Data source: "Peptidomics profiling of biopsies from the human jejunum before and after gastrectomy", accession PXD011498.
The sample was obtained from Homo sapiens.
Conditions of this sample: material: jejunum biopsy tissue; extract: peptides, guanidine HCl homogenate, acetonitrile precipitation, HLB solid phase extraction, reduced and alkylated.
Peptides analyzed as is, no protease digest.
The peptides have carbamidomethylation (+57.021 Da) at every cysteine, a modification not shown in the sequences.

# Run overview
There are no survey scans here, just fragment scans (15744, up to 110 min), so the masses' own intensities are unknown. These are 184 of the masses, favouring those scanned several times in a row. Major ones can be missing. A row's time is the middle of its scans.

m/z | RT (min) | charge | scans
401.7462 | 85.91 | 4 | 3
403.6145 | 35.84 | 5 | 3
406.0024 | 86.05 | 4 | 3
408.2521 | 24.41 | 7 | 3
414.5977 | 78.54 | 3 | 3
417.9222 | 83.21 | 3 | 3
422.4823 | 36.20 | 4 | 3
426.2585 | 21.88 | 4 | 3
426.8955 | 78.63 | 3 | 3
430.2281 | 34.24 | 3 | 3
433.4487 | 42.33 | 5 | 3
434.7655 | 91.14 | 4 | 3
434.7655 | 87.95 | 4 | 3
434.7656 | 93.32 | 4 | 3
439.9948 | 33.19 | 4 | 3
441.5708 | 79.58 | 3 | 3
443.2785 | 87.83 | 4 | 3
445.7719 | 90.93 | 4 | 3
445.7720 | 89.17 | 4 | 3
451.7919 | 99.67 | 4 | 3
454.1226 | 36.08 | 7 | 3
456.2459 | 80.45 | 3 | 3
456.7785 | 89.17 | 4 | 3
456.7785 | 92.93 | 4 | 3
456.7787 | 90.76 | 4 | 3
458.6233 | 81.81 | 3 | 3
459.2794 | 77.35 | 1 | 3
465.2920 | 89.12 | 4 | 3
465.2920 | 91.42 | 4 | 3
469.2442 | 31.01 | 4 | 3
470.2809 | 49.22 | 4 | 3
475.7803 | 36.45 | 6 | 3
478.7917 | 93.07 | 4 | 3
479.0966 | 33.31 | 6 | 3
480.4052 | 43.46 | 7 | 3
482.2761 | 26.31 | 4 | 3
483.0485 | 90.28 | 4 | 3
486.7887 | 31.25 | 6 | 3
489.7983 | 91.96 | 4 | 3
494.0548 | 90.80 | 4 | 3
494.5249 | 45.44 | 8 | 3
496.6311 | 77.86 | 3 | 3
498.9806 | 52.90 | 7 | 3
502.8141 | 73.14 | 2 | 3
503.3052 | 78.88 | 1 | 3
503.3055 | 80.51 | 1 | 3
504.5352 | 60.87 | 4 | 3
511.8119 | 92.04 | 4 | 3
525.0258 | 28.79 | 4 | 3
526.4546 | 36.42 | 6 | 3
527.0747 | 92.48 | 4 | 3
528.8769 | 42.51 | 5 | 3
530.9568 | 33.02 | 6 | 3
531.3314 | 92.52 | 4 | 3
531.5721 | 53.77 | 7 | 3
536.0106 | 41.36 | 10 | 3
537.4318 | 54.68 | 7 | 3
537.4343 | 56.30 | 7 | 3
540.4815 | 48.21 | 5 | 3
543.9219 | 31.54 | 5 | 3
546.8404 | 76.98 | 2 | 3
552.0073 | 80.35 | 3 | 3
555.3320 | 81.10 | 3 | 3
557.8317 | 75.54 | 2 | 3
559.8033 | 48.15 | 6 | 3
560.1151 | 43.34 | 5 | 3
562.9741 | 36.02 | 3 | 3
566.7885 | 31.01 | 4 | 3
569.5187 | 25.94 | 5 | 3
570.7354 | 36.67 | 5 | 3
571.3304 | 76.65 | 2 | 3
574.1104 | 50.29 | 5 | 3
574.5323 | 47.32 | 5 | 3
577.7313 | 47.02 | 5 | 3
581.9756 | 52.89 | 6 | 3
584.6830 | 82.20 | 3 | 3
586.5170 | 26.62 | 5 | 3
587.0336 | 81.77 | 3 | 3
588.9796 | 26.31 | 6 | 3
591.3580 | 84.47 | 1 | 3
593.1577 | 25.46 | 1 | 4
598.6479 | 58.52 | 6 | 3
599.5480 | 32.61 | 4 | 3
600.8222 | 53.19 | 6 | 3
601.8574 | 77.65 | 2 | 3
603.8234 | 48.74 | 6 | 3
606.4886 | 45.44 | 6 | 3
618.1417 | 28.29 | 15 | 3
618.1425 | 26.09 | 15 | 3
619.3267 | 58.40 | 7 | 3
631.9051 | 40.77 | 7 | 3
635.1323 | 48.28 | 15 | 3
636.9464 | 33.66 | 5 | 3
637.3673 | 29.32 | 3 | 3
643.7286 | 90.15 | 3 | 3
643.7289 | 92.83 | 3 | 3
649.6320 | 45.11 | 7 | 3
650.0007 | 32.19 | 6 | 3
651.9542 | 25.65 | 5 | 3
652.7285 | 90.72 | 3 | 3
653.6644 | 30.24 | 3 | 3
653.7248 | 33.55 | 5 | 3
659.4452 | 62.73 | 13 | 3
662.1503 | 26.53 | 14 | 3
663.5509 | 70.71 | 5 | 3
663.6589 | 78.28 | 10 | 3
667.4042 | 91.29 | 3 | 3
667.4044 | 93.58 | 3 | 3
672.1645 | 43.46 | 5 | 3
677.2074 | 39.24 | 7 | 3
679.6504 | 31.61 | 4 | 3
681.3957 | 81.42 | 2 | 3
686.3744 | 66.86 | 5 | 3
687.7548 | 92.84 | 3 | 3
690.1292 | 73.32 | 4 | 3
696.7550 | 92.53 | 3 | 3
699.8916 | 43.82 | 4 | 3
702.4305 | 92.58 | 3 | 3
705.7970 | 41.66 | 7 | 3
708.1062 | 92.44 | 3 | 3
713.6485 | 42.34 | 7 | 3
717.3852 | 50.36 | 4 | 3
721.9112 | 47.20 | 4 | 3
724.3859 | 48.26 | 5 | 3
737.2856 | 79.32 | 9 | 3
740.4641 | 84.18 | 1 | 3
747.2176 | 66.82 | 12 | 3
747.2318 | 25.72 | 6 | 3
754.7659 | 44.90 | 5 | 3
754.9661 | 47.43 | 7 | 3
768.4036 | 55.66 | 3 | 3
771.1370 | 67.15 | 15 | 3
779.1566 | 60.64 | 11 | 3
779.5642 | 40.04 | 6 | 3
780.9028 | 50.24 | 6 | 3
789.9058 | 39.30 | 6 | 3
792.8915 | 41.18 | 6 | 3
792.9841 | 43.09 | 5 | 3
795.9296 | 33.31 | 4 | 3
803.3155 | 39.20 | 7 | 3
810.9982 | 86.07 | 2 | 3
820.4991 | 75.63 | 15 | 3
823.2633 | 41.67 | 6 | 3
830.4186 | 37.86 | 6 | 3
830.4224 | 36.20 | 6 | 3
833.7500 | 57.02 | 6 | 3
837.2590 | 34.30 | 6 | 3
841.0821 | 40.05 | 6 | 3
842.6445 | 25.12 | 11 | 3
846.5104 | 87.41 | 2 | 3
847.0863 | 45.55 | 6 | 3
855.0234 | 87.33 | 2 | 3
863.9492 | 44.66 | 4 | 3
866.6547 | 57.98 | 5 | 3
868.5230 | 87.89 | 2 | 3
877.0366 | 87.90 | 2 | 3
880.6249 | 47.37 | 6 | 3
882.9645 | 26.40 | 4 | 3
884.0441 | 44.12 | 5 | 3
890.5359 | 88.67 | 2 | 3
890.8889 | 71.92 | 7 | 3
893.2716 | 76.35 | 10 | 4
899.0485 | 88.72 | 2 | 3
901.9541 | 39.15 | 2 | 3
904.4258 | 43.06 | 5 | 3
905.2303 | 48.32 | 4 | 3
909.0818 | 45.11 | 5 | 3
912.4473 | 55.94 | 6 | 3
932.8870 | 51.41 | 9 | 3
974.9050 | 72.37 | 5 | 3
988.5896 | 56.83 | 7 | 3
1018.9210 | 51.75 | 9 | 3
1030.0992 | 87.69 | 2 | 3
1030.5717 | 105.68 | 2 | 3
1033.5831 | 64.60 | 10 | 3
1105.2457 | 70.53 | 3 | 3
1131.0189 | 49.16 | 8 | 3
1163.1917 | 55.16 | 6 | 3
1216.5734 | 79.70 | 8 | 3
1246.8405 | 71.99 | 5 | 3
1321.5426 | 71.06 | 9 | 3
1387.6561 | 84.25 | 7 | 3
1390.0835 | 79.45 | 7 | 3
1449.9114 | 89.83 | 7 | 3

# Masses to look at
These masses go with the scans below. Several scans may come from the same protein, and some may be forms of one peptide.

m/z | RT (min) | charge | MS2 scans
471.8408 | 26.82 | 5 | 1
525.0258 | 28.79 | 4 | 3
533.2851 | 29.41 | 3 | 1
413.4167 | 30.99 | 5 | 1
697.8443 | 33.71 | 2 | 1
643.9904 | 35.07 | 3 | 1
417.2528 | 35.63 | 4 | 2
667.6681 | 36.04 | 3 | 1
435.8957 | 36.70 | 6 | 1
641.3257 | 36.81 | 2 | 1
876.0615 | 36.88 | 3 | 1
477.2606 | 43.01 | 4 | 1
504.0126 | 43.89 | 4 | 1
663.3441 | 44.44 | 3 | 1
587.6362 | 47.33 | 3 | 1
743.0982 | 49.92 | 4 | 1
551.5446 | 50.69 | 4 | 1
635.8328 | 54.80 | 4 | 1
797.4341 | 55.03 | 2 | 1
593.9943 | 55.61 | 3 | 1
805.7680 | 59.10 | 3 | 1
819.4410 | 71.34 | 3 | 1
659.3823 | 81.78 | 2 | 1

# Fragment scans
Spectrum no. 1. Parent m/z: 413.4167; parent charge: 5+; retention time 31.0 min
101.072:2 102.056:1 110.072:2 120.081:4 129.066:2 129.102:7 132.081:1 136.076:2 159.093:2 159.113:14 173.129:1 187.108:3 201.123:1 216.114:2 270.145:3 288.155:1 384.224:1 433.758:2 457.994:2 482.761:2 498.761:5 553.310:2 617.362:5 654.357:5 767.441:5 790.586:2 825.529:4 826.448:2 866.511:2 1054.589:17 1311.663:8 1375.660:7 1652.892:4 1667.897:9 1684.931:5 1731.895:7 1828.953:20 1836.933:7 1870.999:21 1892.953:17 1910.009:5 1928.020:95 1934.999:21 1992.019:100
Labelled peaks: y(5)++ = 288.155 | y(17) = 1934.999 | b(5) = 654.357 | b(6) +I = 767.441 | b(6)++ = 384.224 | a(1) = 101.072
Peptide candidates:
- QQRQLITVTMSSDSRVVD [tentative]
Source protein: Pyruvate dehydrogenase protein X component, mitochondrial (PDHX, O00330), if the peptide is right

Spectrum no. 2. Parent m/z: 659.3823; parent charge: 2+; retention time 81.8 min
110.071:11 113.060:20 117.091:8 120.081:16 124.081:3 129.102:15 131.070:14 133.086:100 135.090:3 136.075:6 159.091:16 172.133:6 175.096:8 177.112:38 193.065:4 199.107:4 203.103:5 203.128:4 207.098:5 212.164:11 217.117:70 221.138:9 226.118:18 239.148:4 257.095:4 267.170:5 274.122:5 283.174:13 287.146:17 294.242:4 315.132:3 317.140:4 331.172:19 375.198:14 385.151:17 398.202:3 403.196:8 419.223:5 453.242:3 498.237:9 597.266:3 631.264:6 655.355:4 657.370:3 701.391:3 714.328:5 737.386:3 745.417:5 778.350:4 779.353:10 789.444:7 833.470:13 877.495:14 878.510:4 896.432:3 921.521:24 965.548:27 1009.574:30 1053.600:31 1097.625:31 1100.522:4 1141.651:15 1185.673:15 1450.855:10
Labelled peaks: no assignments
Peptide candidates: none found

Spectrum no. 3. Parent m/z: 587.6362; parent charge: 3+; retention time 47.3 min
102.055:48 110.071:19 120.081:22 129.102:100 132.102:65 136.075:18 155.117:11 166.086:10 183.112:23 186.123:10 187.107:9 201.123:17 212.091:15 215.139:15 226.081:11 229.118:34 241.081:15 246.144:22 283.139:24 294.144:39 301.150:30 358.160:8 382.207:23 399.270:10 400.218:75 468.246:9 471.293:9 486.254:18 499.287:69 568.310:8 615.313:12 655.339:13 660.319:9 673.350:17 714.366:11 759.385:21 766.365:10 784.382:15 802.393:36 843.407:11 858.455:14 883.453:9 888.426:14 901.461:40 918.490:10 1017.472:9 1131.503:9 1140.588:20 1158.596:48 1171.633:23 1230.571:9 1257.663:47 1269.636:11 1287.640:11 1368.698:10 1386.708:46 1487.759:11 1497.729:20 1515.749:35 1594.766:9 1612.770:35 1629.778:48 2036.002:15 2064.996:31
Labelled peaks: y(1) +I = 132.102 | y(2) +N = 246.144 | b(3) +DGK = 301.150 | b(4) +V = 400.218 | b(5) +V = 499.287 | b(7) +SS = 673.350 | b(8) +E = 802.393 | b(9) +V = 901.461 | b(11) +KE = 1158.596 | b(12) +V = 1257.663 | b(13) +E = 1386.708 | b(14) +E = 1515.749 | y(2)-NH3 = 229.118 | y(3)-NH3 = 358.160 | y(7)-NH3 = 843.407 | b(3)-H2O = 283.139 | b(4)-H2O = 382.207 | b(6)-H2O = 568.310 | b(7)-H2O = 655.339 | b(8)-H2O = 784.382 | b(9)-H2O = 883.453 | b(11)-H2O = 1140.588 | b(13)-H2O = 1368.698 | b(14)-H2O = 1497.729 | b(15)-NH3 = 1612.770 | a(5) = 471.293 | a(14) = 1487.759 | GK internal = 186.123 | VS internal = 187.107 | EVKE internal = 486.254 | imm E = 102.055
Peptide candidates:
- DGKVVSSEVKEVEENI [confident]
Source protein: Keratin, type I cytoskeletal 20 (KRT20, P35900) (or a close relative)

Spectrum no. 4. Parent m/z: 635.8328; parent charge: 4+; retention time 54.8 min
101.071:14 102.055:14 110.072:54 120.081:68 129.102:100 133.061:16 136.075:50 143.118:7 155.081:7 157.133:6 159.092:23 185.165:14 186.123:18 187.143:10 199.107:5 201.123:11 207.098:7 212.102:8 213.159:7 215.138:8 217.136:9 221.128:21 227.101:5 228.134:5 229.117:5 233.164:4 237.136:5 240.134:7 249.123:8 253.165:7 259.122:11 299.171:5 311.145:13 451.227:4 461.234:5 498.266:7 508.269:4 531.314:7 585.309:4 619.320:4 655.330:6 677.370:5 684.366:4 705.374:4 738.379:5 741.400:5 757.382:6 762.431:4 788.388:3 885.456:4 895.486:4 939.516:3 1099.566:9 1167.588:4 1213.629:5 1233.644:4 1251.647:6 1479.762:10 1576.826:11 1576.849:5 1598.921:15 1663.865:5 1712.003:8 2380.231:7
Labelled peaks: y(1) +N = 133.061 | y(8) = 1099.566 | y(11)++ +WLD = 757.382 | b(3) +(+42.01)-AGK = 299.171 | b(5) +QA = 498.266 | b(7) +VS = 684.366 | b(12) = 1213.629 | y(10)-H2O++ = 655.330 | b(8)-NH3 = 738.379 | b(18)-H2O++ = 939.516 | imm Q = 101.071 | imm Y = 136.075 | imm W = 159.092
Peptide candidates:
- (+42.01)-AGKQAVSASGKWLDGIRKWYYN [fairly confident]
Source protein: Cytochrome b-c1 complex subunit 7 (UQCRB, P14927)

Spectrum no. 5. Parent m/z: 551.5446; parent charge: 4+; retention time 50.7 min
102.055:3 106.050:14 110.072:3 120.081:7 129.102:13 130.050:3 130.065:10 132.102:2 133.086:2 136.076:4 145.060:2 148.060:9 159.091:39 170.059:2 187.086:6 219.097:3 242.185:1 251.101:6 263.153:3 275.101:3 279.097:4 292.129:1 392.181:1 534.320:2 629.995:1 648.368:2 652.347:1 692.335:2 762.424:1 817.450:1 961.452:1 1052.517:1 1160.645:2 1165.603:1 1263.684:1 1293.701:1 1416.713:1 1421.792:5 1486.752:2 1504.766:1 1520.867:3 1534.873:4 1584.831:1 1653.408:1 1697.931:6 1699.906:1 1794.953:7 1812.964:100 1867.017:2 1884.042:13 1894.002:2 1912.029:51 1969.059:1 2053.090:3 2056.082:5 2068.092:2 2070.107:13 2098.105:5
Labelled peaks: y(1) +S = 106.050 | y(2) +W = 292.129 | b(2) +DY = 279.097 | b(3) +I = 392.181 | b(5) +KK = 648.368 | b(14) = 1697.931 | b(15) +D = 1812.964 | b(16) +V = 1912.029 | b(17) +W = 2098.105 | y(17)-H2O = 2070.107 | b(10)-H2O = 1160.645 | b(15)-H2O = 1794.953 | b(16)-H2O = 1894.002 | a(2) = 251.101 | a(16) = 1884.042 | IK internal = 242.185 | imm Y = 136.076 | imm W = 159.091
Peptide candidates:
- DYIKKLMTKGRYSLDVWS [fairly confident]
Source protein: NADPH--cytochrome P450 reductase (POR, P16435)

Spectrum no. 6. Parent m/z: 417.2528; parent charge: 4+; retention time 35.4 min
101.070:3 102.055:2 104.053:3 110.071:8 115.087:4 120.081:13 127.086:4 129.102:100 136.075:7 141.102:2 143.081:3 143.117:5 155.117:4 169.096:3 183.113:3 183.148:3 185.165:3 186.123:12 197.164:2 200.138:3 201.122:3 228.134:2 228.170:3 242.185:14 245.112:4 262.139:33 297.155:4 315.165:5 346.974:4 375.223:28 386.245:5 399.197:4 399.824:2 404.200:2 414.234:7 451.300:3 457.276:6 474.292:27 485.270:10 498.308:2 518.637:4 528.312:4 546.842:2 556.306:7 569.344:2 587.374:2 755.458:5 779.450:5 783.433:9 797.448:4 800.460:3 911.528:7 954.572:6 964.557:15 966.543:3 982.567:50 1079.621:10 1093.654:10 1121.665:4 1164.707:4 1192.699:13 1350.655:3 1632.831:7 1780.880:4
Labelled peaks: y(2) +KD = 262.139 | y(3) +L = 375.223 | y(4) +V = 474.292 | y(5) +L = 587.374 | y(7) +AP = 755.458 | b(2) +GK = 186.123 | b(3) +E = 315.165 | b(4) +V = 414.234 | b(5) +A = 485.270 | b(6) +A = 556.306 | b(8) +QV = 783.433 | b(9) +K = 911.528 | b(10) +A = 982.567 | b(11) +P = 1079.621 | b(12) +L = 1192.699 | y(2)-NH3 = 245.112 | y(10)-NH3 = 1093.654 | y(10)-H2O++ = 546.842 | b(2)-NH3 = 169.096 | b(3)-H2O = 297.155 | b(10)-H2O = 964.557 | a(5) = 457.276 | a(6) = 528.312 | a(10) = 954.572 | a(12) = 1164.707 | AA-CO internal = 115.087 | AA internal = 143.081 | KA internal = 200.138 | QV internal = 228.134 | VK internal = 228.170 | LK internal = 242.185 | imm Q = 101.070 | imm E = 102.055
Peptide candidates:
- GKEVAAQVKAPLVLKD [confident]
Source protein: Parkinson disease protein 7 (PARK7, Q99497)

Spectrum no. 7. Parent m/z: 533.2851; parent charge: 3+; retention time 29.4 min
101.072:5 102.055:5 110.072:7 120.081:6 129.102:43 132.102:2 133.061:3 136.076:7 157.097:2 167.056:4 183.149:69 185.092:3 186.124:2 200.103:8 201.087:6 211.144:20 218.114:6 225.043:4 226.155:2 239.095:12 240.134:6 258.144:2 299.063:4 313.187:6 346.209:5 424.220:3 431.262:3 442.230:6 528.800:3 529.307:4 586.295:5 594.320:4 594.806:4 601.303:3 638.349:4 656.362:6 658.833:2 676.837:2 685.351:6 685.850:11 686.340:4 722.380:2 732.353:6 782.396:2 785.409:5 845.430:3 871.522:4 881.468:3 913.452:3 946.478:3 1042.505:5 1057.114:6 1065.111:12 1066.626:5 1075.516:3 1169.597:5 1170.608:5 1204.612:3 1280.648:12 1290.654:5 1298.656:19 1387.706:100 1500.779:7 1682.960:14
Labelled peaks: y(2) +QA = 218.114 | y(3) +K = 346.209 | y(6) +EQE = 732.353 | y(7) +I = 845.430 | y(8) +T = 946.478 | y(9) +E = 1075.516 | y(11) +SK = 1290.654 | y(12) +P = 1387.706 | y(13) +L = 1500.779 | b(2) +PL = 211.144 | y(2)-H2O = 200.103 | y(2)-NH3 = 201.087 | y(12)-H2O++ = 685.351 | y(12)-NH3++ = 685.850 | a(2) = 183.149 | PS-CO internal = 157.097 | PS internal = 185.092 | KE-H2O internal = 240.134 | KE internal = 258.144 | PSK internal = 313.187 | PSKE internal = 442.230 | PSKETI internal = 656.362 | imm Q = 101.072 | imm E = 102.055
Peptide candidates:
- PLPSKETIEQEKQA [confident]
Source protein: Thymosin beta-4 (TMSB4X, P62328)

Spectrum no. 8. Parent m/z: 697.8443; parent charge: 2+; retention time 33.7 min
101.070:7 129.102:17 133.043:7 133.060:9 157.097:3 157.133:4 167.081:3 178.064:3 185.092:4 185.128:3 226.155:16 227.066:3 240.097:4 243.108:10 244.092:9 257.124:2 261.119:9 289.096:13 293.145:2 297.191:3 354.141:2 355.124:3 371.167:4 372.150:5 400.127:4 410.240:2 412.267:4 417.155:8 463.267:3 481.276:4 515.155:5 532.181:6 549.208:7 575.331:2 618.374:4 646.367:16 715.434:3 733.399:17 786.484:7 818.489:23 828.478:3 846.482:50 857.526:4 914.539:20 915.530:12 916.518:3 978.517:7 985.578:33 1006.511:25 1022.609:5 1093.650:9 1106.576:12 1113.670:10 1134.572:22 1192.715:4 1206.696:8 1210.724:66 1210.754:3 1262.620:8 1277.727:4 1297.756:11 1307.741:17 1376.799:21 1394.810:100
Labelled peaks: y(1) +N = 133.060 | y(2) +Q = 261.119 | y(4) +CQ = 549.208 | b(2) +AL = 185.128 | b(4) +AR = 412.267 | b(5) +Y = 575.331 | b(6) +A = 646.367 | b(7) +S = 733.399 | b(8) +I = 846.482 | b(9) +C = 1006.511 | b(10) +Q = 1134.572 | b(11) +Q = 1262.620 | y(2)-H2O = 243.108 | y(2)-NH3 = 244.092 | y(3)-H2O = 371.167 | y(3)-NH3 = 372.150 | y(4)-NH3 = 532.181 | b(8)-H2O = 828.478 | a(2) = 157.133 | a(6) = 618.374 | a(8) = 818.489 | a(9) = 978.517 | a(10) = 1106.576 | CQQ internal = 417.155 | imm Q = 101.070 | imm C(cam) = 133.043
Peptide candidates:
- ALARYASICQQN [confident]
Source protein: Fructose-bisphosphate aldolase B (ALDOB, P05062)

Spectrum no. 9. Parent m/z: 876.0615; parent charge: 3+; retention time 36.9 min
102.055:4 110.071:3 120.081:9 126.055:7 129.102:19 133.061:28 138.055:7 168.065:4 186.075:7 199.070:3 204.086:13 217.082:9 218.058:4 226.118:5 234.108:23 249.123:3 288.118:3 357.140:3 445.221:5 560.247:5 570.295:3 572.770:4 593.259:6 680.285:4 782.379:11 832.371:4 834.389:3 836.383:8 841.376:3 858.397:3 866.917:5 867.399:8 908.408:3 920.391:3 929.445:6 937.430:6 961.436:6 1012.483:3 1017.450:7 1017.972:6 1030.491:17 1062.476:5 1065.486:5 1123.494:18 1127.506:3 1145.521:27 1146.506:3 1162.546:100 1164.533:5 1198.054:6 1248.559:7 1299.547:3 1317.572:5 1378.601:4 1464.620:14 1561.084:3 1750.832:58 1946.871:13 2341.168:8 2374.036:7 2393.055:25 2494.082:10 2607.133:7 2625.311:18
Labelled peaks: y(1) +N = 133.061 | y(2) +T = 234.108 | y(5) +PDF = 593.259 | y(6) +S = 680.285 | y(7) +R = 836.383 | y(8) +T = 937.430 | y(9) +Q = 1065.486 | y(10) +P = 1162.546 | y(12) +SE = 1378.601 | b(2) +GC = 218.058 | b(4) +KV = 445.221 | b(5) +D = 560.247 | b(9) = 961.436 | b(10) +T = 1062.476 | b(12) +GE = 1248.559 | b(14) +SE = 1464.620 | b(18) = 1946.871 | b(19)++ +S = 1017.450 | b(21)++ +PD = 1123.494 | b(22) +F = 2393.055 | b(23) +T = 2494.082 | y(2)-NH3 = 217.082 | y(8)-NH3 = 920.391 | y(10)-NH3 = 1145.521 | y(10)-H2O++ = 572.770 | b(13)-H2O = 1317.572 | PQ internal = 226.118 | FT internal = 249.123 | TGE internal = 288.118 | PQTRS internal = 570.295 | imm E = 102.055 | imm F = 120.081
Peptide candidates:
- GCKVDNSSLTGESEPQTRSPDFTN [confident]
Source protein: Sodium/potassium-transporting ATPase subunit alpha-1 (ATP1A1, P05023)

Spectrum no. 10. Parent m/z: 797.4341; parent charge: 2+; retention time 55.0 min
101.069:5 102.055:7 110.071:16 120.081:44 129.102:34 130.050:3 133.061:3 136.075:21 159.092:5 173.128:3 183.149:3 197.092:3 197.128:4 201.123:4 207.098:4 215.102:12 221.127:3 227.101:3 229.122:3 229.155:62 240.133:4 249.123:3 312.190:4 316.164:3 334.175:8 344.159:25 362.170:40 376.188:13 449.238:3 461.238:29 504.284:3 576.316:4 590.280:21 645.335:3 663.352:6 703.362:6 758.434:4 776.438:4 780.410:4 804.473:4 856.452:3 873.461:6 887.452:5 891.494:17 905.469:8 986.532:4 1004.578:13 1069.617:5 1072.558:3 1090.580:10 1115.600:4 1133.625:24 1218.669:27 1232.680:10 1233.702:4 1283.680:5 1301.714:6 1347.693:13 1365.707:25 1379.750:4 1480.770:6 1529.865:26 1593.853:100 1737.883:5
Labelled peaks: y(2) +PI = 229.155 | y(3) +M(+15.99) = 376.188 | y(4) +K = 504.284 | y(8) = 891.494 | y(9) +L = 1004.578 | y(10) +E = 1133.625 | y(11) +V = 1232.680 | y(12) +F = 1379.750 | b(2) +(+42.01)-AT = 215.102 | b(3) +F = 362.170 | b(4) +V = 461.238 | b(5) +E = 590.280 | b(6) +L = 703.362 | b(10) = 1090.580 | b(11) +K = 1218.669 | b(12) +M(+15.99) = 1365.707 | y(3)-CH4SO = 312.190 | y(10)-CH4SO = 1069.617 | y(10)-H2O = 1115.600 | b(2)-H2O = 197.092 | b(3)-H2O = 344.159 | b(10)-H2O = 1072.558 | b(12)-CH4SO = 1301.714 | b(12)-H2O = 1347.693 | a(3) = 334.175 | prec = 1593.853 | LS-CO internal = 173.128 | LS internal = 201.123 | TF-CO internal = 221.127 | TF internal = 249.123 | imm E = 102.055 | imm F = 120.081
Peptide candidates:
- (+42.01)-ATFVELSTKAKM(+15.99)PI [confident]
Source protein: Aldo-keto reductase family 1 member B10 (AKR1B10, O60218) (or a close relative)

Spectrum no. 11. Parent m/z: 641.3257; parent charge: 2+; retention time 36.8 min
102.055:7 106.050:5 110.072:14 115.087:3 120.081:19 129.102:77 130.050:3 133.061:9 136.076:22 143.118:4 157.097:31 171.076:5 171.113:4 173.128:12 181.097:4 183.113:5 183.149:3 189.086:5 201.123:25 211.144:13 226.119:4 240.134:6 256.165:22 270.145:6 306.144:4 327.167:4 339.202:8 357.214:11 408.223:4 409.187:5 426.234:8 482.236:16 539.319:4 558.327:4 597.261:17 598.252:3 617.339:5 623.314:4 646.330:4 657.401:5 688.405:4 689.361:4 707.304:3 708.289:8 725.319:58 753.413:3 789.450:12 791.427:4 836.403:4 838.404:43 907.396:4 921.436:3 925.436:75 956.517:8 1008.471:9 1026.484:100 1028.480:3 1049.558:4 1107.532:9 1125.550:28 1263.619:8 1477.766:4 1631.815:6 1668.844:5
Labelled peaks: y(1) +S = 106.050 | y(4) +RYG = 482.236 | y(5) +D = 597.261 | y(6) +Q = 725.319 | y(7) +I = 838.404 | y(8) +S = 925.436 | y(9) +T = 1026.484 | y(10) +V = 1125.550 | b(2) +GV = 157.097 | b(3) +V = 256.165 | b(4) +T = 357.214 | b(9) = 956.517 | y(6)-H2O = 707.304 | y(6)-NH3 = 708.289 | y(9)-H2O = 1008.471 | y(10)-H2O = 1107.532 | b(4)-H2O = 339.202 | b(5)-H2O = 426.234 | b(6)-H2O = 539.319 | a(2) = 129.102 | TS-H2O internal = 171.076 | VT-CO internal = 173.128 | VT-H2O internal = 183.113 | TS internal = 189.086 | VT internal = 201.123 | imm Y = 136.076
Peptide candidates:
- GVVTSIQDRYGS [confident]
Source protein: ADP-ribosylation factor GTPase-activating protein 3 (ARFGAP3, Q9NP61)

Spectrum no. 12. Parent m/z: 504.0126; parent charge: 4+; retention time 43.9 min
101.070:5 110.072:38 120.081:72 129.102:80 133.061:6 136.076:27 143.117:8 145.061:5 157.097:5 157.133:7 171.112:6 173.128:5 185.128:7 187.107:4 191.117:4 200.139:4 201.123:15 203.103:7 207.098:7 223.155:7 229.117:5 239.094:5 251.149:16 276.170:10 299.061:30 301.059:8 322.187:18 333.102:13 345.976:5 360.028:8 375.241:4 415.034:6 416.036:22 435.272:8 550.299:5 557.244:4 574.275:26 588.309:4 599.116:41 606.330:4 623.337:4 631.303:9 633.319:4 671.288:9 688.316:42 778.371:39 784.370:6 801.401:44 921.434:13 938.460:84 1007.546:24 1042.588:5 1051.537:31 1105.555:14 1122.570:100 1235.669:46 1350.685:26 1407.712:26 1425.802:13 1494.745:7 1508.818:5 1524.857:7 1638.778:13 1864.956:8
Labelled peaks: y(1) +N = 133.061 | y(5) = 574.275 | y(6) +N = 688.316 | y(7) +I = 801.401 | y(8) +H = 938.460 | y(9) +L = 1051.537 | y(10) +A = 1122.570 | y(11) +I = 1235.669 | y(12) +D = 1350.685 | y(13) +G = 1407.712 | y(14) +S = 1494.745 | y(16) +GS = 1638.778 | b(2) +FK = 276.170 | b(3) +V = 375.241 | b(6) +GSS = 606.330 | b(8) +GD = 778.371 | y(5)-NH3 = 557.244 | y(6)-NH3 = 671.288 | y(7)-NH3 = 784.370 | y(8)-NH3 = 921.434 | y(10)-NH3 = 1105.555 | b(6)-H2O = 588.309 | VG-CO internal = 129.102 | GS internal = 145.061 | VG internal = 157.097 | IA-CO internal = 157.133 | IA internal = 185.128 | DI-CO internal = 201.123 | LH-CO internal = 223.155 | DI internal = 229.117 | LH internal = 251.149 | ALH internal = 322.187 | IALH internal = 435.272 | imm H = 110.072 | imm F = 120.081
Peptide candidates:
- FKVGSSGDIALHINPRMGN [confident]
Source protein: Galectin-4 (LGALS4, P56470)

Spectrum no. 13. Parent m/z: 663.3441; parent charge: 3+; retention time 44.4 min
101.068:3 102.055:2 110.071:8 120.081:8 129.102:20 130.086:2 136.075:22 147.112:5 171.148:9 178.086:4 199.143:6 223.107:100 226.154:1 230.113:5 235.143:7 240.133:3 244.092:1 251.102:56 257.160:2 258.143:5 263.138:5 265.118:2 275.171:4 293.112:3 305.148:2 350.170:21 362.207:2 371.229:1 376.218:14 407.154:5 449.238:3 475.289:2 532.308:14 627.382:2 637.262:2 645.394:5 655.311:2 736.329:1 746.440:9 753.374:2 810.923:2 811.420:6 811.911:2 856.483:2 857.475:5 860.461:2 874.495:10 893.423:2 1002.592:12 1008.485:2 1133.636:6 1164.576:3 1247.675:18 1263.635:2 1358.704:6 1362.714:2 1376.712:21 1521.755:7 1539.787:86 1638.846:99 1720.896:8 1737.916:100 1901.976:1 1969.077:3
Labelled peaks: y(1) +K = 147.112 | y(2) +Q = 275.171 | y(3) +T = 376.218 | y(4) +V = 475.289 | y(5) +G = 532.308 | y(6) +L = 645.394 | y(7) +T = 746.440 | y(8) +Q = 874.495 | y(9) +K = 1002.592 | y(10) +M = 1133.636 | y(11) +N = 1247.675 | y(12) +E = 1376.712 | y(13) +Y = 1539.787 | y(14) +V = 1638.846 | y(15) +V = 1737.916 | b(2) +SY = 251.102 | b(3) +V = 350.170 | b(4) +V = 449.238 | y(1)-H2O = 129.102 | y(1)-NH3 = 130.086 | y(2)-H2O = 257.160 | y(2)-NH3 = 258.143 | y(6)-H2O = 627.382 | y(8)-H2O = 856.483 | y(8)-NH3 = 857.475 | y(12)-H2O = 1358.704 | y(14)-H2O++ = 810.923 | y(14)-NH3++ = 811.420 | y(15)-NH3 = 1720.896 | y(15)-H2O++ = 860.461 | a(2) = 223.107 | VV-CO internal = 171.148 | VV internal = 199.143 | QT internal = 230.113 | YV-CO internal = 235.143 | EN internal = 244.092 | YV internal = 263.138 | YE-CO internal = 265.118 | YE internal = 293.112 | YVV internal = 362.207 | TLGV internal = 371.229 | YEN internal = 407.154 | imm E = 102.055 | imm Y = 136.075
Peptide candidates:
- SYVVYENMKQTLGVTQK [confident]
Source protein: Mitochondrial adenyl nucleotide antiporter SLC25A24 (SLC25A24, Q6NUK1)

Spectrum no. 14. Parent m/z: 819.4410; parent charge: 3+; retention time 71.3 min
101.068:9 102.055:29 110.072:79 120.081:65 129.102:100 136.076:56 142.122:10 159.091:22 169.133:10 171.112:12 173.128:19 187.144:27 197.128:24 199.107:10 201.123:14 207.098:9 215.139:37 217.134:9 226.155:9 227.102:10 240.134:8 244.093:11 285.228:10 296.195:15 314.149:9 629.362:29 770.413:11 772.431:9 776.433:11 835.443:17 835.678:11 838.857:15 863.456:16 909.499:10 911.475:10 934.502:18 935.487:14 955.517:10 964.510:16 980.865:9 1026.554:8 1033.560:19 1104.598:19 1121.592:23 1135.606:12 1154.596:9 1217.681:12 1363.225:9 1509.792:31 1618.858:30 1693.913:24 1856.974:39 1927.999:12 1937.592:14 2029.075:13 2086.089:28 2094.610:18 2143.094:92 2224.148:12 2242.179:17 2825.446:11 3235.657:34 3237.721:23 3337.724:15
Labelled peaks: y(5) = 629.362 | y(6) +F = 776.433 | y(7) +S = 863.456 | y(8) +A = 934.502 | y(9) +V = 1033.560 | y(10) +A = 1104.598 | y(11) +L = 1217.681 | y(13) +YE = 1509.792 | y(15) +AI = 1693.913 | y(16) +Y = 1856.974 | y(17) +A = 1927.999 | y(17)++ = 964.510 | y(18) +T = 2029.075 | y(19) +G = 2086.089 | y(20) +G = 2143.094 | y(21) +V = 2242.179 | y(21)++ = 1121.592 | b(2) +LT = 215.139 | y(17)-H2O++ = 955.517 | y(21)-H2O = 2224.148 | b(2)-H2O = 197.128 | b(3)-H2O = 296.195 | a(2) = 187.144 | AV internal = 171.112 | TV-CO internal = 173.128 | TV internal = 201.123 | PK internal = 226.155 | imm E = 102.055 | imm F = 120.081 | imm Y = 136.076
Peptide candidates:
- LTVGGTAYAIYELAVASFPKKQE [confident]
Source protein: Cytochrome c oxidase subunit 7A2, mitochondrial (COX7A2, P14406)

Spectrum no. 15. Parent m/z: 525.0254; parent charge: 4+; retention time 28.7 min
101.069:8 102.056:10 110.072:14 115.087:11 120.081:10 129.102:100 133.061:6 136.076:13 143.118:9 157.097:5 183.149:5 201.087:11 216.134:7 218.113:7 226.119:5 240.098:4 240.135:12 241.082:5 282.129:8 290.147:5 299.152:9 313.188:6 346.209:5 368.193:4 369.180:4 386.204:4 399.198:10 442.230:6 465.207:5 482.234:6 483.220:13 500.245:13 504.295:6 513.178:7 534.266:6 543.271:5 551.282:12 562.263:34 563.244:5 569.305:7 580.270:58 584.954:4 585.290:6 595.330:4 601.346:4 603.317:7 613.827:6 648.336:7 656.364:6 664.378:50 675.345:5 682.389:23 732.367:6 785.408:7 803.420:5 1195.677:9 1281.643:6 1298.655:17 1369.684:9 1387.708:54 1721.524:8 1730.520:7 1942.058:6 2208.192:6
Compared with scan 7, this peptide measures about 499.24 Da heavier. The peaks in common include scan 7's y(2), y(3), y(6) and y(12).
Labelled peaks: y(2) +QA = 218.113 | y(3) +K = 346.209 | y(5) +QE = 603.317 | y(6) +E = 732.367 | y(12) = 1387.708 | b(3) +QEK = 386.204 | b(4) +N = 500.245 | b(5)++ +P = 299.152 | y(2)-NH3 = 201.087 | y(5)-H2O = 585.290 | y(12)-H2O = 1369.684 | b(2)-H2O = 240.098 | b(2)-NH3 = 241.082 | b(3)-H2O = 368.193 | b(3)-NH3 = 369.180 | b(4)-H2O = 482.234 | b(4)-NH3 = 483.220 | b(5)-NH3 = 580.270 | b(5)-H2O++ = 290.147 | b(14)-NH3++ = 803.420 | a(1) = 101.069 | PSK internal = 313.188 | PSKE internal = 442.230 | PSKETI internal = 656.364 | imm E = 102.056
Peptide candidates:
- QEKNPLPSKETIEQEKQA [fairly confident]
Source protein: Thymosin beta-4 (TMSB4X, P62328)

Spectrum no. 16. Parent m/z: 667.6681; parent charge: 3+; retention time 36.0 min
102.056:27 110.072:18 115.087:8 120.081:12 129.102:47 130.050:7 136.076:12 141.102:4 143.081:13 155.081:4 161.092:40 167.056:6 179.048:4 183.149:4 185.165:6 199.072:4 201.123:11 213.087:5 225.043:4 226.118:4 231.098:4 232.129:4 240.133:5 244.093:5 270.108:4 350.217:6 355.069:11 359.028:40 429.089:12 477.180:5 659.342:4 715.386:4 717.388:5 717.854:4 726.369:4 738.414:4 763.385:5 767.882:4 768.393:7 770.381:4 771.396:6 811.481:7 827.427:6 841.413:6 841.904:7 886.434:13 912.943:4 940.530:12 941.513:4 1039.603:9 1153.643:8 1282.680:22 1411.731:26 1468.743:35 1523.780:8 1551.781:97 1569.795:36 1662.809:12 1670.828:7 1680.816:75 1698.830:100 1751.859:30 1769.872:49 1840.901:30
Labelled peaks: y(2) +AA = 161.092 | y(3) +A = 232.129 | b(3) +IVH = 350.217 | b(7) = 811.481 | b(8) +E = 940.530 | b(9) +V = 1039.603 | b(10) +N = 1153.643 | b(11) +E = 1282.680 | b(12) +E = 1411.731 | b(13) +G = 1468.743 | b(14) +T = 1569.795 | b(15) +E = 1698.830 | b(16) +A = 1769.872 | b(17) +A = 1840.901 | y(2)-H2O = 143.081 | b(13)-NH3++ = 726.369 | b(14)-H2O = 1551.781 | b(15)-H2O = 1680.816 | b(15)-NH3++ = 841.413 | b(16)-H2O = 1751.859 | a(2) = 185.165 | a(15) = 1670.828 | TE-H2O internal = 213.087 | TE internal = 231.098 | NE internal = 244.093 | imm E = 102.056 | imm H = 110.072 | imm F = 120.081
Peptide candidates:
- IVHKSFVEVNEEGTEAAAA [confident]
Source protein: Leukocyte elastase inhibitor (SERPINB1, P30740)

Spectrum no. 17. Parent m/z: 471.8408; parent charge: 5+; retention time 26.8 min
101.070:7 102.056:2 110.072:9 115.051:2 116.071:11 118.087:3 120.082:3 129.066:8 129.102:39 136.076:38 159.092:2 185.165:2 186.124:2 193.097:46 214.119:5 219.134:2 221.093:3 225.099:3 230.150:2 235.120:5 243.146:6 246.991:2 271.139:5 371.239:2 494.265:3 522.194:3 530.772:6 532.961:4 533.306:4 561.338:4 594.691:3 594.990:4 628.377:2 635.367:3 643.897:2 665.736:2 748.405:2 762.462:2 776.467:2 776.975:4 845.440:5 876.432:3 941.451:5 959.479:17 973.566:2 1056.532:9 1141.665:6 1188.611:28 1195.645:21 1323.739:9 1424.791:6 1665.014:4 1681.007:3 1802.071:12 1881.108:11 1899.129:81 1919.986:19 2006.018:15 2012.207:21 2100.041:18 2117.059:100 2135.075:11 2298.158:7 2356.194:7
Labelled peaks: y(1) +V = 118.087 | y(6) = 762.462 | y(11) = 1195.645 | y(12) +K = 1323.739 | y(13) +T = 1424.791 | y(14)++ +A = 748.405 | y(15)+++ +T = 532.961 | y(17)+++ +AD = 594.990 | y(18) +H = 1919.986 | y(20) +QS = 2135.075 | y(21) +Y = 2298.158 | b(2) +GY = 221.093 | y(20)-H2O = 2117.059 | a(2) = 193.097 | SH internal = 225.099 | TK internal = 230.150 | KN internal = 243.146 | imm Q = 101.070 | imm H = 110.072 | imm F = 120.082 | imm Y = 136.076
Peptide candidates:
- GYQSHADTATKSGSTTKNRFVV [confident]
Source protein: Eukaryotic translation initiation factor 4E (EIF4E, P06730)

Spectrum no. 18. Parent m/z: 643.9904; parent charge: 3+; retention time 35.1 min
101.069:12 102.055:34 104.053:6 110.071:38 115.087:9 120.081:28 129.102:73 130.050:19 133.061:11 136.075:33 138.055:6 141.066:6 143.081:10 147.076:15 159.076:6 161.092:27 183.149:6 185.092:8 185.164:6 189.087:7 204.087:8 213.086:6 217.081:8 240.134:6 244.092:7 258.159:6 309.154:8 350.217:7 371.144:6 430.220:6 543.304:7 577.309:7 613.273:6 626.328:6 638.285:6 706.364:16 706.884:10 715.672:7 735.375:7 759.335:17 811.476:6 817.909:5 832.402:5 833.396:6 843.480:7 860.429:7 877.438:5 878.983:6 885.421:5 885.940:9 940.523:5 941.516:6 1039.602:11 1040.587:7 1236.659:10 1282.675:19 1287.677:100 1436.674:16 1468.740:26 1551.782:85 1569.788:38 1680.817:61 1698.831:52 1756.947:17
Relative to scan 16, the neutral mass is about 71.03 Da lighter. The peaks in common include that scan's b(3), b(7), b(8), b(11), b(13), b(14), b(15) and y(2).
Labelled peaks: y(2) +AA = 161.092 | b(3) +IVH = 350.217 | b(7) = 811.476 | b(8) +E = 940.523 | b(11) +VNE = 1282.675 | b(12)++ +E = 706.364 | b(13) +G = 1468.740 | b(14) +T = 1569.788 | b(15) +E = 1698.831 | y(2)-H2O = 143.081 | b(14)-H2O = 1551.782 | b(15)-H2O = 1680.817 | a(2) = 185.164 | GT-H2O internal = 141.066 | GT internal = 159.076 | NE internal = 244.092 | imm E = 102.055 | imm H = 110.071 | imm F = 120.081
Peptide candidates:
- IVHKSFVEVNEEGTEAAA [confident]
Source protein: Leukocyte elastase inhibitor (SERPINB1, P30740)

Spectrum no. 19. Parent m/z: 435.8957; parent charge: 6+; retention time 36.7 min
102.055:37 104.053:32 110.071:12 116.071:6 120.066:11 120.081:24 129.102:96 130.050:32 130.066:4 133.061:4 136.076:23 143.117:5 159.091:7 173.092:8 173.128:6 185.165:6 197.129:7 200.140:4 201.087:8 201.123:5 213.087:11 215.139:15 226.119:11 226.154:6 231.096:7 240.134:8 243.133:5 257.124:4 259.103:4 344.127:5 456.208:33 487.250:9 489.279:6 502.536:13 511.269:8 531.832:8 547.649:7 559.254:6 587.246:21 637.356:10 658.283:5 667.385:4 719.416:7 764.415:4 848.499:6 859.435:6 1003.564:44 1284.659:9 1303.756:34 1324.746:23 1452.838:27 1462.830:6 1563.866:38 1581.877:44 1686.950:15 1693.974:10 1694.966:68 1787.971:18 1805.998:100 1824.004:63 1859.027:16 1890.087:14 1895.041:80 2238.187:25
Labelled peaks: y(1) +T = 120.066 | y(6) = 719.416 | y(9)++ +KSK = 531.832 | y(11) +FD = 1324.746 | y(12) +K = 1452.838 | y(13) +E = 1581.877 | y(14) +I = 1694.966 | y(15) +E = 1824.004 | y(16) +A = 1895.041 | y(19) +PDM = 2238.187 | b(1) +(+42.01)-S = 130.050 | y(2)-H2O = 231.096 | y(13)-H2O = 1563.866 | y(15)-H2O = 1805.998 | a(1) = 102.055 | AE-CO internal = 173.092 | AE internal = 201.087 | PD internal = 213.087 | EI-CO internal = 215.139 | KP internal = 226.154 | EI internal = 243.133 | PDM internal = 344.127 | DKPD internal = 456.208 | imm M = 104.053 | imm F = 120.081
Peptide candidates:
- (+42.01)-SDKPDMAEIEKFDKSKLKKTET [fairly confident]
Source protein: Thymosin beta-4 (TMSB4X, P62328)

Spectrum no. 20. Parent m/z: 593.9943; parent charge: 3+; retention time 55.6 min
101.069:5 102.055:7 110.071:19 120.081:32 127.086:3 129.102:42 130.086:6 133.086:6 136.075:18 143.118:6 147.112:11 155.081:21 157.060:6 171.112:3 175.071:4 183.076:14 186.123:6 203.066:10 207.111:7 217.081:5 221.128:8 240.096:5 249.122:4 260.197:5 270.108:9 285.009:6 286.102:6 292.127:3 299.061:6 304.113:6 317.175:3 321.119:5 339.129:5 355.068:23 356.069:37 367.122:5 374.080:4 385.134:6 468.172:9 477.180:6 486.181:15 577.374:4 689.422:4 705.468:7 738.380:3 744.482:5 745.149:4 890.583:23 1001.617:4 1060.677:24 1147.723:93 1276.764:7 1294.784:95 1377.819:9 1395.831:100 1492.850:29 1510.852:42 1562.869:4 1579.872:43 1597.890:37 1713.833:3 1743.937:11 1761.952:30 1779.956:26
Labelled peaks: y(1) +K = 147.112 | y(2) +L = 260.197 | y(5) +FGL = 577.374 | y(6) +K = 705.468 | y(8) +GK = 890.583 | y(10) +GI = 1060.677 | y(11) +S = 1147.723 | y(12) +F = 1294.784 | y(13) +T = 1395.831 | y(14) +D = 1510.852 | y(15) +S = 1597.890 | b(2) +(-17.03)-QA = 183.076 | b(3) +S = 270.108 | b(4) +D = 385.134 | b(5) +T = 486.181 | y(1)-H2O = 129.102 | y(1)-NH3 = 130.086 | y(12)-H2O = 1276.764 | y(13)-H2O = 1377.819 | y(14)-H2O = 1492.850 | y(15)-H2O = 1579.872 | b(4)-H2O = 367.122 | b(5)-H2O = 468.172 | a(2) = 155.081 | prec = 1779.956 | GI-CO internal = 143.118 | GI internal = 171.112 | SD-CO internal = 175.071 | GK internal = 186.123 | SD internal = 203.066 | DT internal = 217.081 | TF-CO internal = 221.128 | TF internal = 249.122 | SDT-H2O internal = 286.102 | FSG internal = 292.127 | SDT internal = 304.113 | imm F = 120.081
Peptide candidates:
- (-17.03)-QASDTFSGIGKKFGLLK [confident]
Source protein: Adipogenesis regulatory factor (ADIRF, Q15847)

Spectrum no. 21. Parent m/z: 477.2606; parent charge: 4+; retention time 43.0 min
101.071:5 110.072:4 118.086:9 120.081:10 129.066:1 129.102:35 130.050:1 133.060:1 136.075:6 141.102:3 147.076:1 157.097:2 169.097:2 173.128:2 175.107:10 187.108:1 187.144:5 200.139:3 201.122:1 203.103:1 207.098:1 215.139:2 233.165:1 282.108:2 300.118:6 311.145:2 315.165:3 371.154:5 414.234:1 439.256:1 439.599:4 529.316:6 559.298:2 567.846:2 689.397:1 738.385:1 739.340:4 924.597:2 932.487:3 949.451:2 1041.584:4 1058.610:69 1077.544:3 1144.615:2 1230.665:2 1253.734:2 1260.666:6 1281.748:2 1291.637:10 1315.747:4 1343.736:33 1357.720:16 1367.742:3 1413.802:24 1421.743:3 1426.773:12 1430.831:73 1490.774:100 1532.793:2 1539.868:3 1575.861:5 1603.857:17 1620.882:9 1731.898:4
Labelled peaks: y(1) +V = 118.086 | y(2) +G = 175.107 | b(2) +AK = 200.139 | b(3) +D = 315.165 | b(4) +V = 414.234 | b(6) +KF = 689.397 | b(9) +GAD = 932.487 | b(12) +ARA = 1230.665 | b(13) +L = 1343.736 | b(14) +M(+15.99) = 1490.774 | b(15) +L = 1603.857 | y(2)-H2O = 157.097 | y(14)-NH3++ = 738.385 | b(14)-CH4SO = 1426.773 | b(15)-CH4SO = 1539.868 | a(13) = 1315.747 | a(15) = 1575.861 | imm Q = 101.071 | imm F = 120.081
Peptide candidates:
- AKDVKFGADARALM(+15.99)LQGV [confident]
Source protein: 60 kDa heat shock protein, mitochondrial (HSPD1, P10809)

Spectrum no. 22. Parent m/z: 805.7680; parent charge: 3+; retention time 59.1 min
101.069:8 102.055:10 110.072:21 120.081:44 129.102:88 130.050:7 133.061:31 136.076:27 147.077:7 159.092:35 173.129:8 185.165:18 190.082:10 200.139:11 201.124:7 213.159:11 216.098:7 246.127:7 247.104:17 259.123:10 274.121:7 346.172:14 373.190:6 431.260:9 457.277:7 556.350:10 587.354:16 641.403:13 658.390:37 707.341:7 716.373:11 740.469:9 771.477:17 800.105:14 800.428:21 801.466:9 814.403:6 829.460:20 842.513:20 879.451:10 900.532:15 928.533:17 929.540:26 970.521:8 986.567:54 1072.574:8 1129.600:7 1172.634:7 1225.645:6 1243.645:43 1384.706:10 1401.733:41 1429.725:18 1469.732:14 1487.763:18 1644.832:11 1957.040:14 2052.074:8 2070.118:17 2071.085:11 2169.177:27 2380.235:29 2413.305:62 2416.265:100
Labelled peaks: y(1) +N = 133.061 | y(2) +G = 190.082 | y(3) +G = 247.104 | y(4) +V = 346.172 | y(6) +KI = 587.354 | y(7) +A = 658.390 | y(8) +I = 771.477 | y(9) +A = 842.513 | y(10) +S = 929.540 | y(11) +G = 986.567 | y(12) +W = 1172.634 | y(16) = 1487.763 | b(4) = 457.277 | b(5) +V = 556.350 | b(6) +C = 716.373 | b(7) +I = 829.460 | b(8) +V = 928.533 | b(10) +GS = 1072.574 | b(11) +G = 1129.600 | b(12) +N = 1243.645 | b(13) +W = 1429.725 | b(16) +GSA = 1644.832 | b(17)++ +I = 879.451 | b(19) +AK = 1957.040 | b(20) +I = 2070.118 | b(21) +V = 2169.177 | b(12)-H2O = 1225.645 | b(14)-NH3 = 1469.732 | b(16)-NH3++ = 814.403 | b(19)-NH3++ = 970.521 | b(20)-H2O = 2052.074 | a(7) = 801.466 | a(8) = 900.532 | a(13) = 1401.733 | prec-NH3+++ = 800.105 | IV-CO internal = 185.165 | AK internal = 200.139 | IV internal = 213.159 | GSA internal = 216.098 | CI-CO internal = 246.127 | CI internal = 274.121 | VCI internal = 373.190 | imm W = 159.092
Peptide candidates:
- (+42.01)-ASKKVCIVGSGNWGSAIAKIVGGN [fairly confident]
Source protein: Glycerol-3-phosphate dehydrogenase [NAD(+)], cytoplasmic (GPD1, P21695)

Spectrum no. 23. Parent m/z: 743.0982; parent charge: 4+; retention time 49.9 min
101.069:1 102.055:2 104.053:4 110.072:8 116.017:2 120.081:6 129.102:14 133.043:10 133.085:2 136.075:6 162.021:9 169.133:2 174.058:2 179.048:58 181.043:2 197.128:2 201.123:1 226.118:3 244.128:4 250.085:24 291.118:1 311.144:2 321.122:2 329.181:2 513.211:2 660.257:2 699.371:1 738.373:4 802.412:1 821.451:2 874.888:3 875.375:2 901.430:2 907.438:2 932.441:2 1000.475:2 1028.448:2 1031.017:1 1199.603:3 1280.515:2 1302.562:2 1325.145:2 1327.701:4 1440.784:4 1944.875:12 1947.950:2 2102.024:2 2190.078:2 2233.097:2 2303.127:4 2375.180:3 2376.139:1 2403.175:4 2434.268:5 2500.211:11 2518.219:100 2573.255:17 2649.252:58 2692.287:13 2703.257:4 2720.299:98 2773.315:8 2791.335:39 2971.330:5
Labelled peaks: no assignments
Peptide candidates: unidentified

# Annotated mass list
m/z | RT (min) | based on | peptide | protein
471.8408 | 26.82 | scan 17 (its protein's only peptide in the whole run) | GYQSHADTATKSGSTTKNRFVV | EIF4E (rests on one peptide)
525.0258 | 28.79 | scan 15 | QEKNPLPSKETIEQEKQA | TMSB4X
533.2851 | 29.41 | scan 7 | PLPSKETIEQEKQA | TMSB4X
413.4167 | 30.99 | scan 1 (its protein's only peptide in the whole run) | QQRQLITVTMSSDSRVVD (uncertain) | PDHX, if the peptide is right (rests on one peptide)
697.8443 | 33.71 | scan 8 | ALARYASICQQN | ALDOB
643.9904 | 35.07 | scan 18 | IVHKSFVEVNEEGTEAAA | SERPINB1
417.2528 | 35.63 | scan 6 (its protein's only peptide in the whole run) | GKEVAAQVKAPLVLKD | PARK7 (rests on one peptide)
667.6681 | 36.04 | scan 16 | IVHKSFVEVNEEGTEAAAA | SERPINB1
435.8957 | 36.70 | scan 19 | (+42.01)-SDKPDMAEIEKFDKSKLKKTET | TMSB4X
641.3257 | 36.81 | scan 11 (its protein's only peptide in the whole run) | GVVTSIQDRYGS | ARFGAP3 (rests on one peptide)
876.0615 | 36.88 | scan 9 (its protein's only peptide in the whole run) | GCKVDNSSLTGESEPQTRSPDFTN | ATP1A1 (rests on one peptide)
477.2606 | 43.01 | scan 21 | AKDVKFGADARALM(+15.99)LQGV | HSPD1
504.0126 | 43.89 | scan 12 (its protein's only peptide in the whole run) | FKVGSSGDIALHINPRMGN | LGALS4 (rests on one peptide)
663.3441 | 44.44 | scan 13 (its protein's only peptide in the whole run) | SYVVYENMKQTLGVTQK | SLC25A24 (rests on one peptide)
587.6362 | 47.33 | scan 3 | DGKVVSSEVKEVEENI | KRT20 (or a close relative)
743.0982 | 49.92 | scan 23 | unknown | -
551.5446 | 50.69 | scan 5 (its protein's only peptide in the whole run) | DYIKKLMTKGRYSLDVWS | POR (rests on one peptide)
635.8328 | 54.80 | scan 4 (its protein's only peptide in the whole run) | (+42.01)-AGKQAVSASGKWLDGIRKWYYN | UQCRB (rests on one peptide)
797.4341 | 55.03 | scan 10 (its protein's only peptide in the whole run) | (+42.01)-ATFVELSTKAKM(+15.99)PI | AKR1B10 (or a close relative) (rests on one peptide)
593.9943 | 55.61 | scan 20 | (-17.03)-QASDTFSGIGKKFGLLK | ADIRF
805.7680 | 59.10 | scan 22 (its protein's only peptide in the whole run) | (+42.01)-ASKKVCIVGSGNWGSAIAKIVGGN | GPD1 (rests on one peptide)
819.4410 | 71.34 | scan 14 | LTVGGTAYAIYELAVASFPKKQE | COX7A2
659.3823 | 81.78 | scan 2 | unknown | -

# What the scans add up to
- Scans 7, 15 and 19: 3 peptides of Thymosin beta-4 (TMSB4X, P62328). These scans cover residues 2-41 of its 44 residues.
- Scans 16 and 18: 2 peptides of Leukocyte elastase inhibitor (SERPINB1, P30740). These scans cover residues 318-336 of its 379 residues.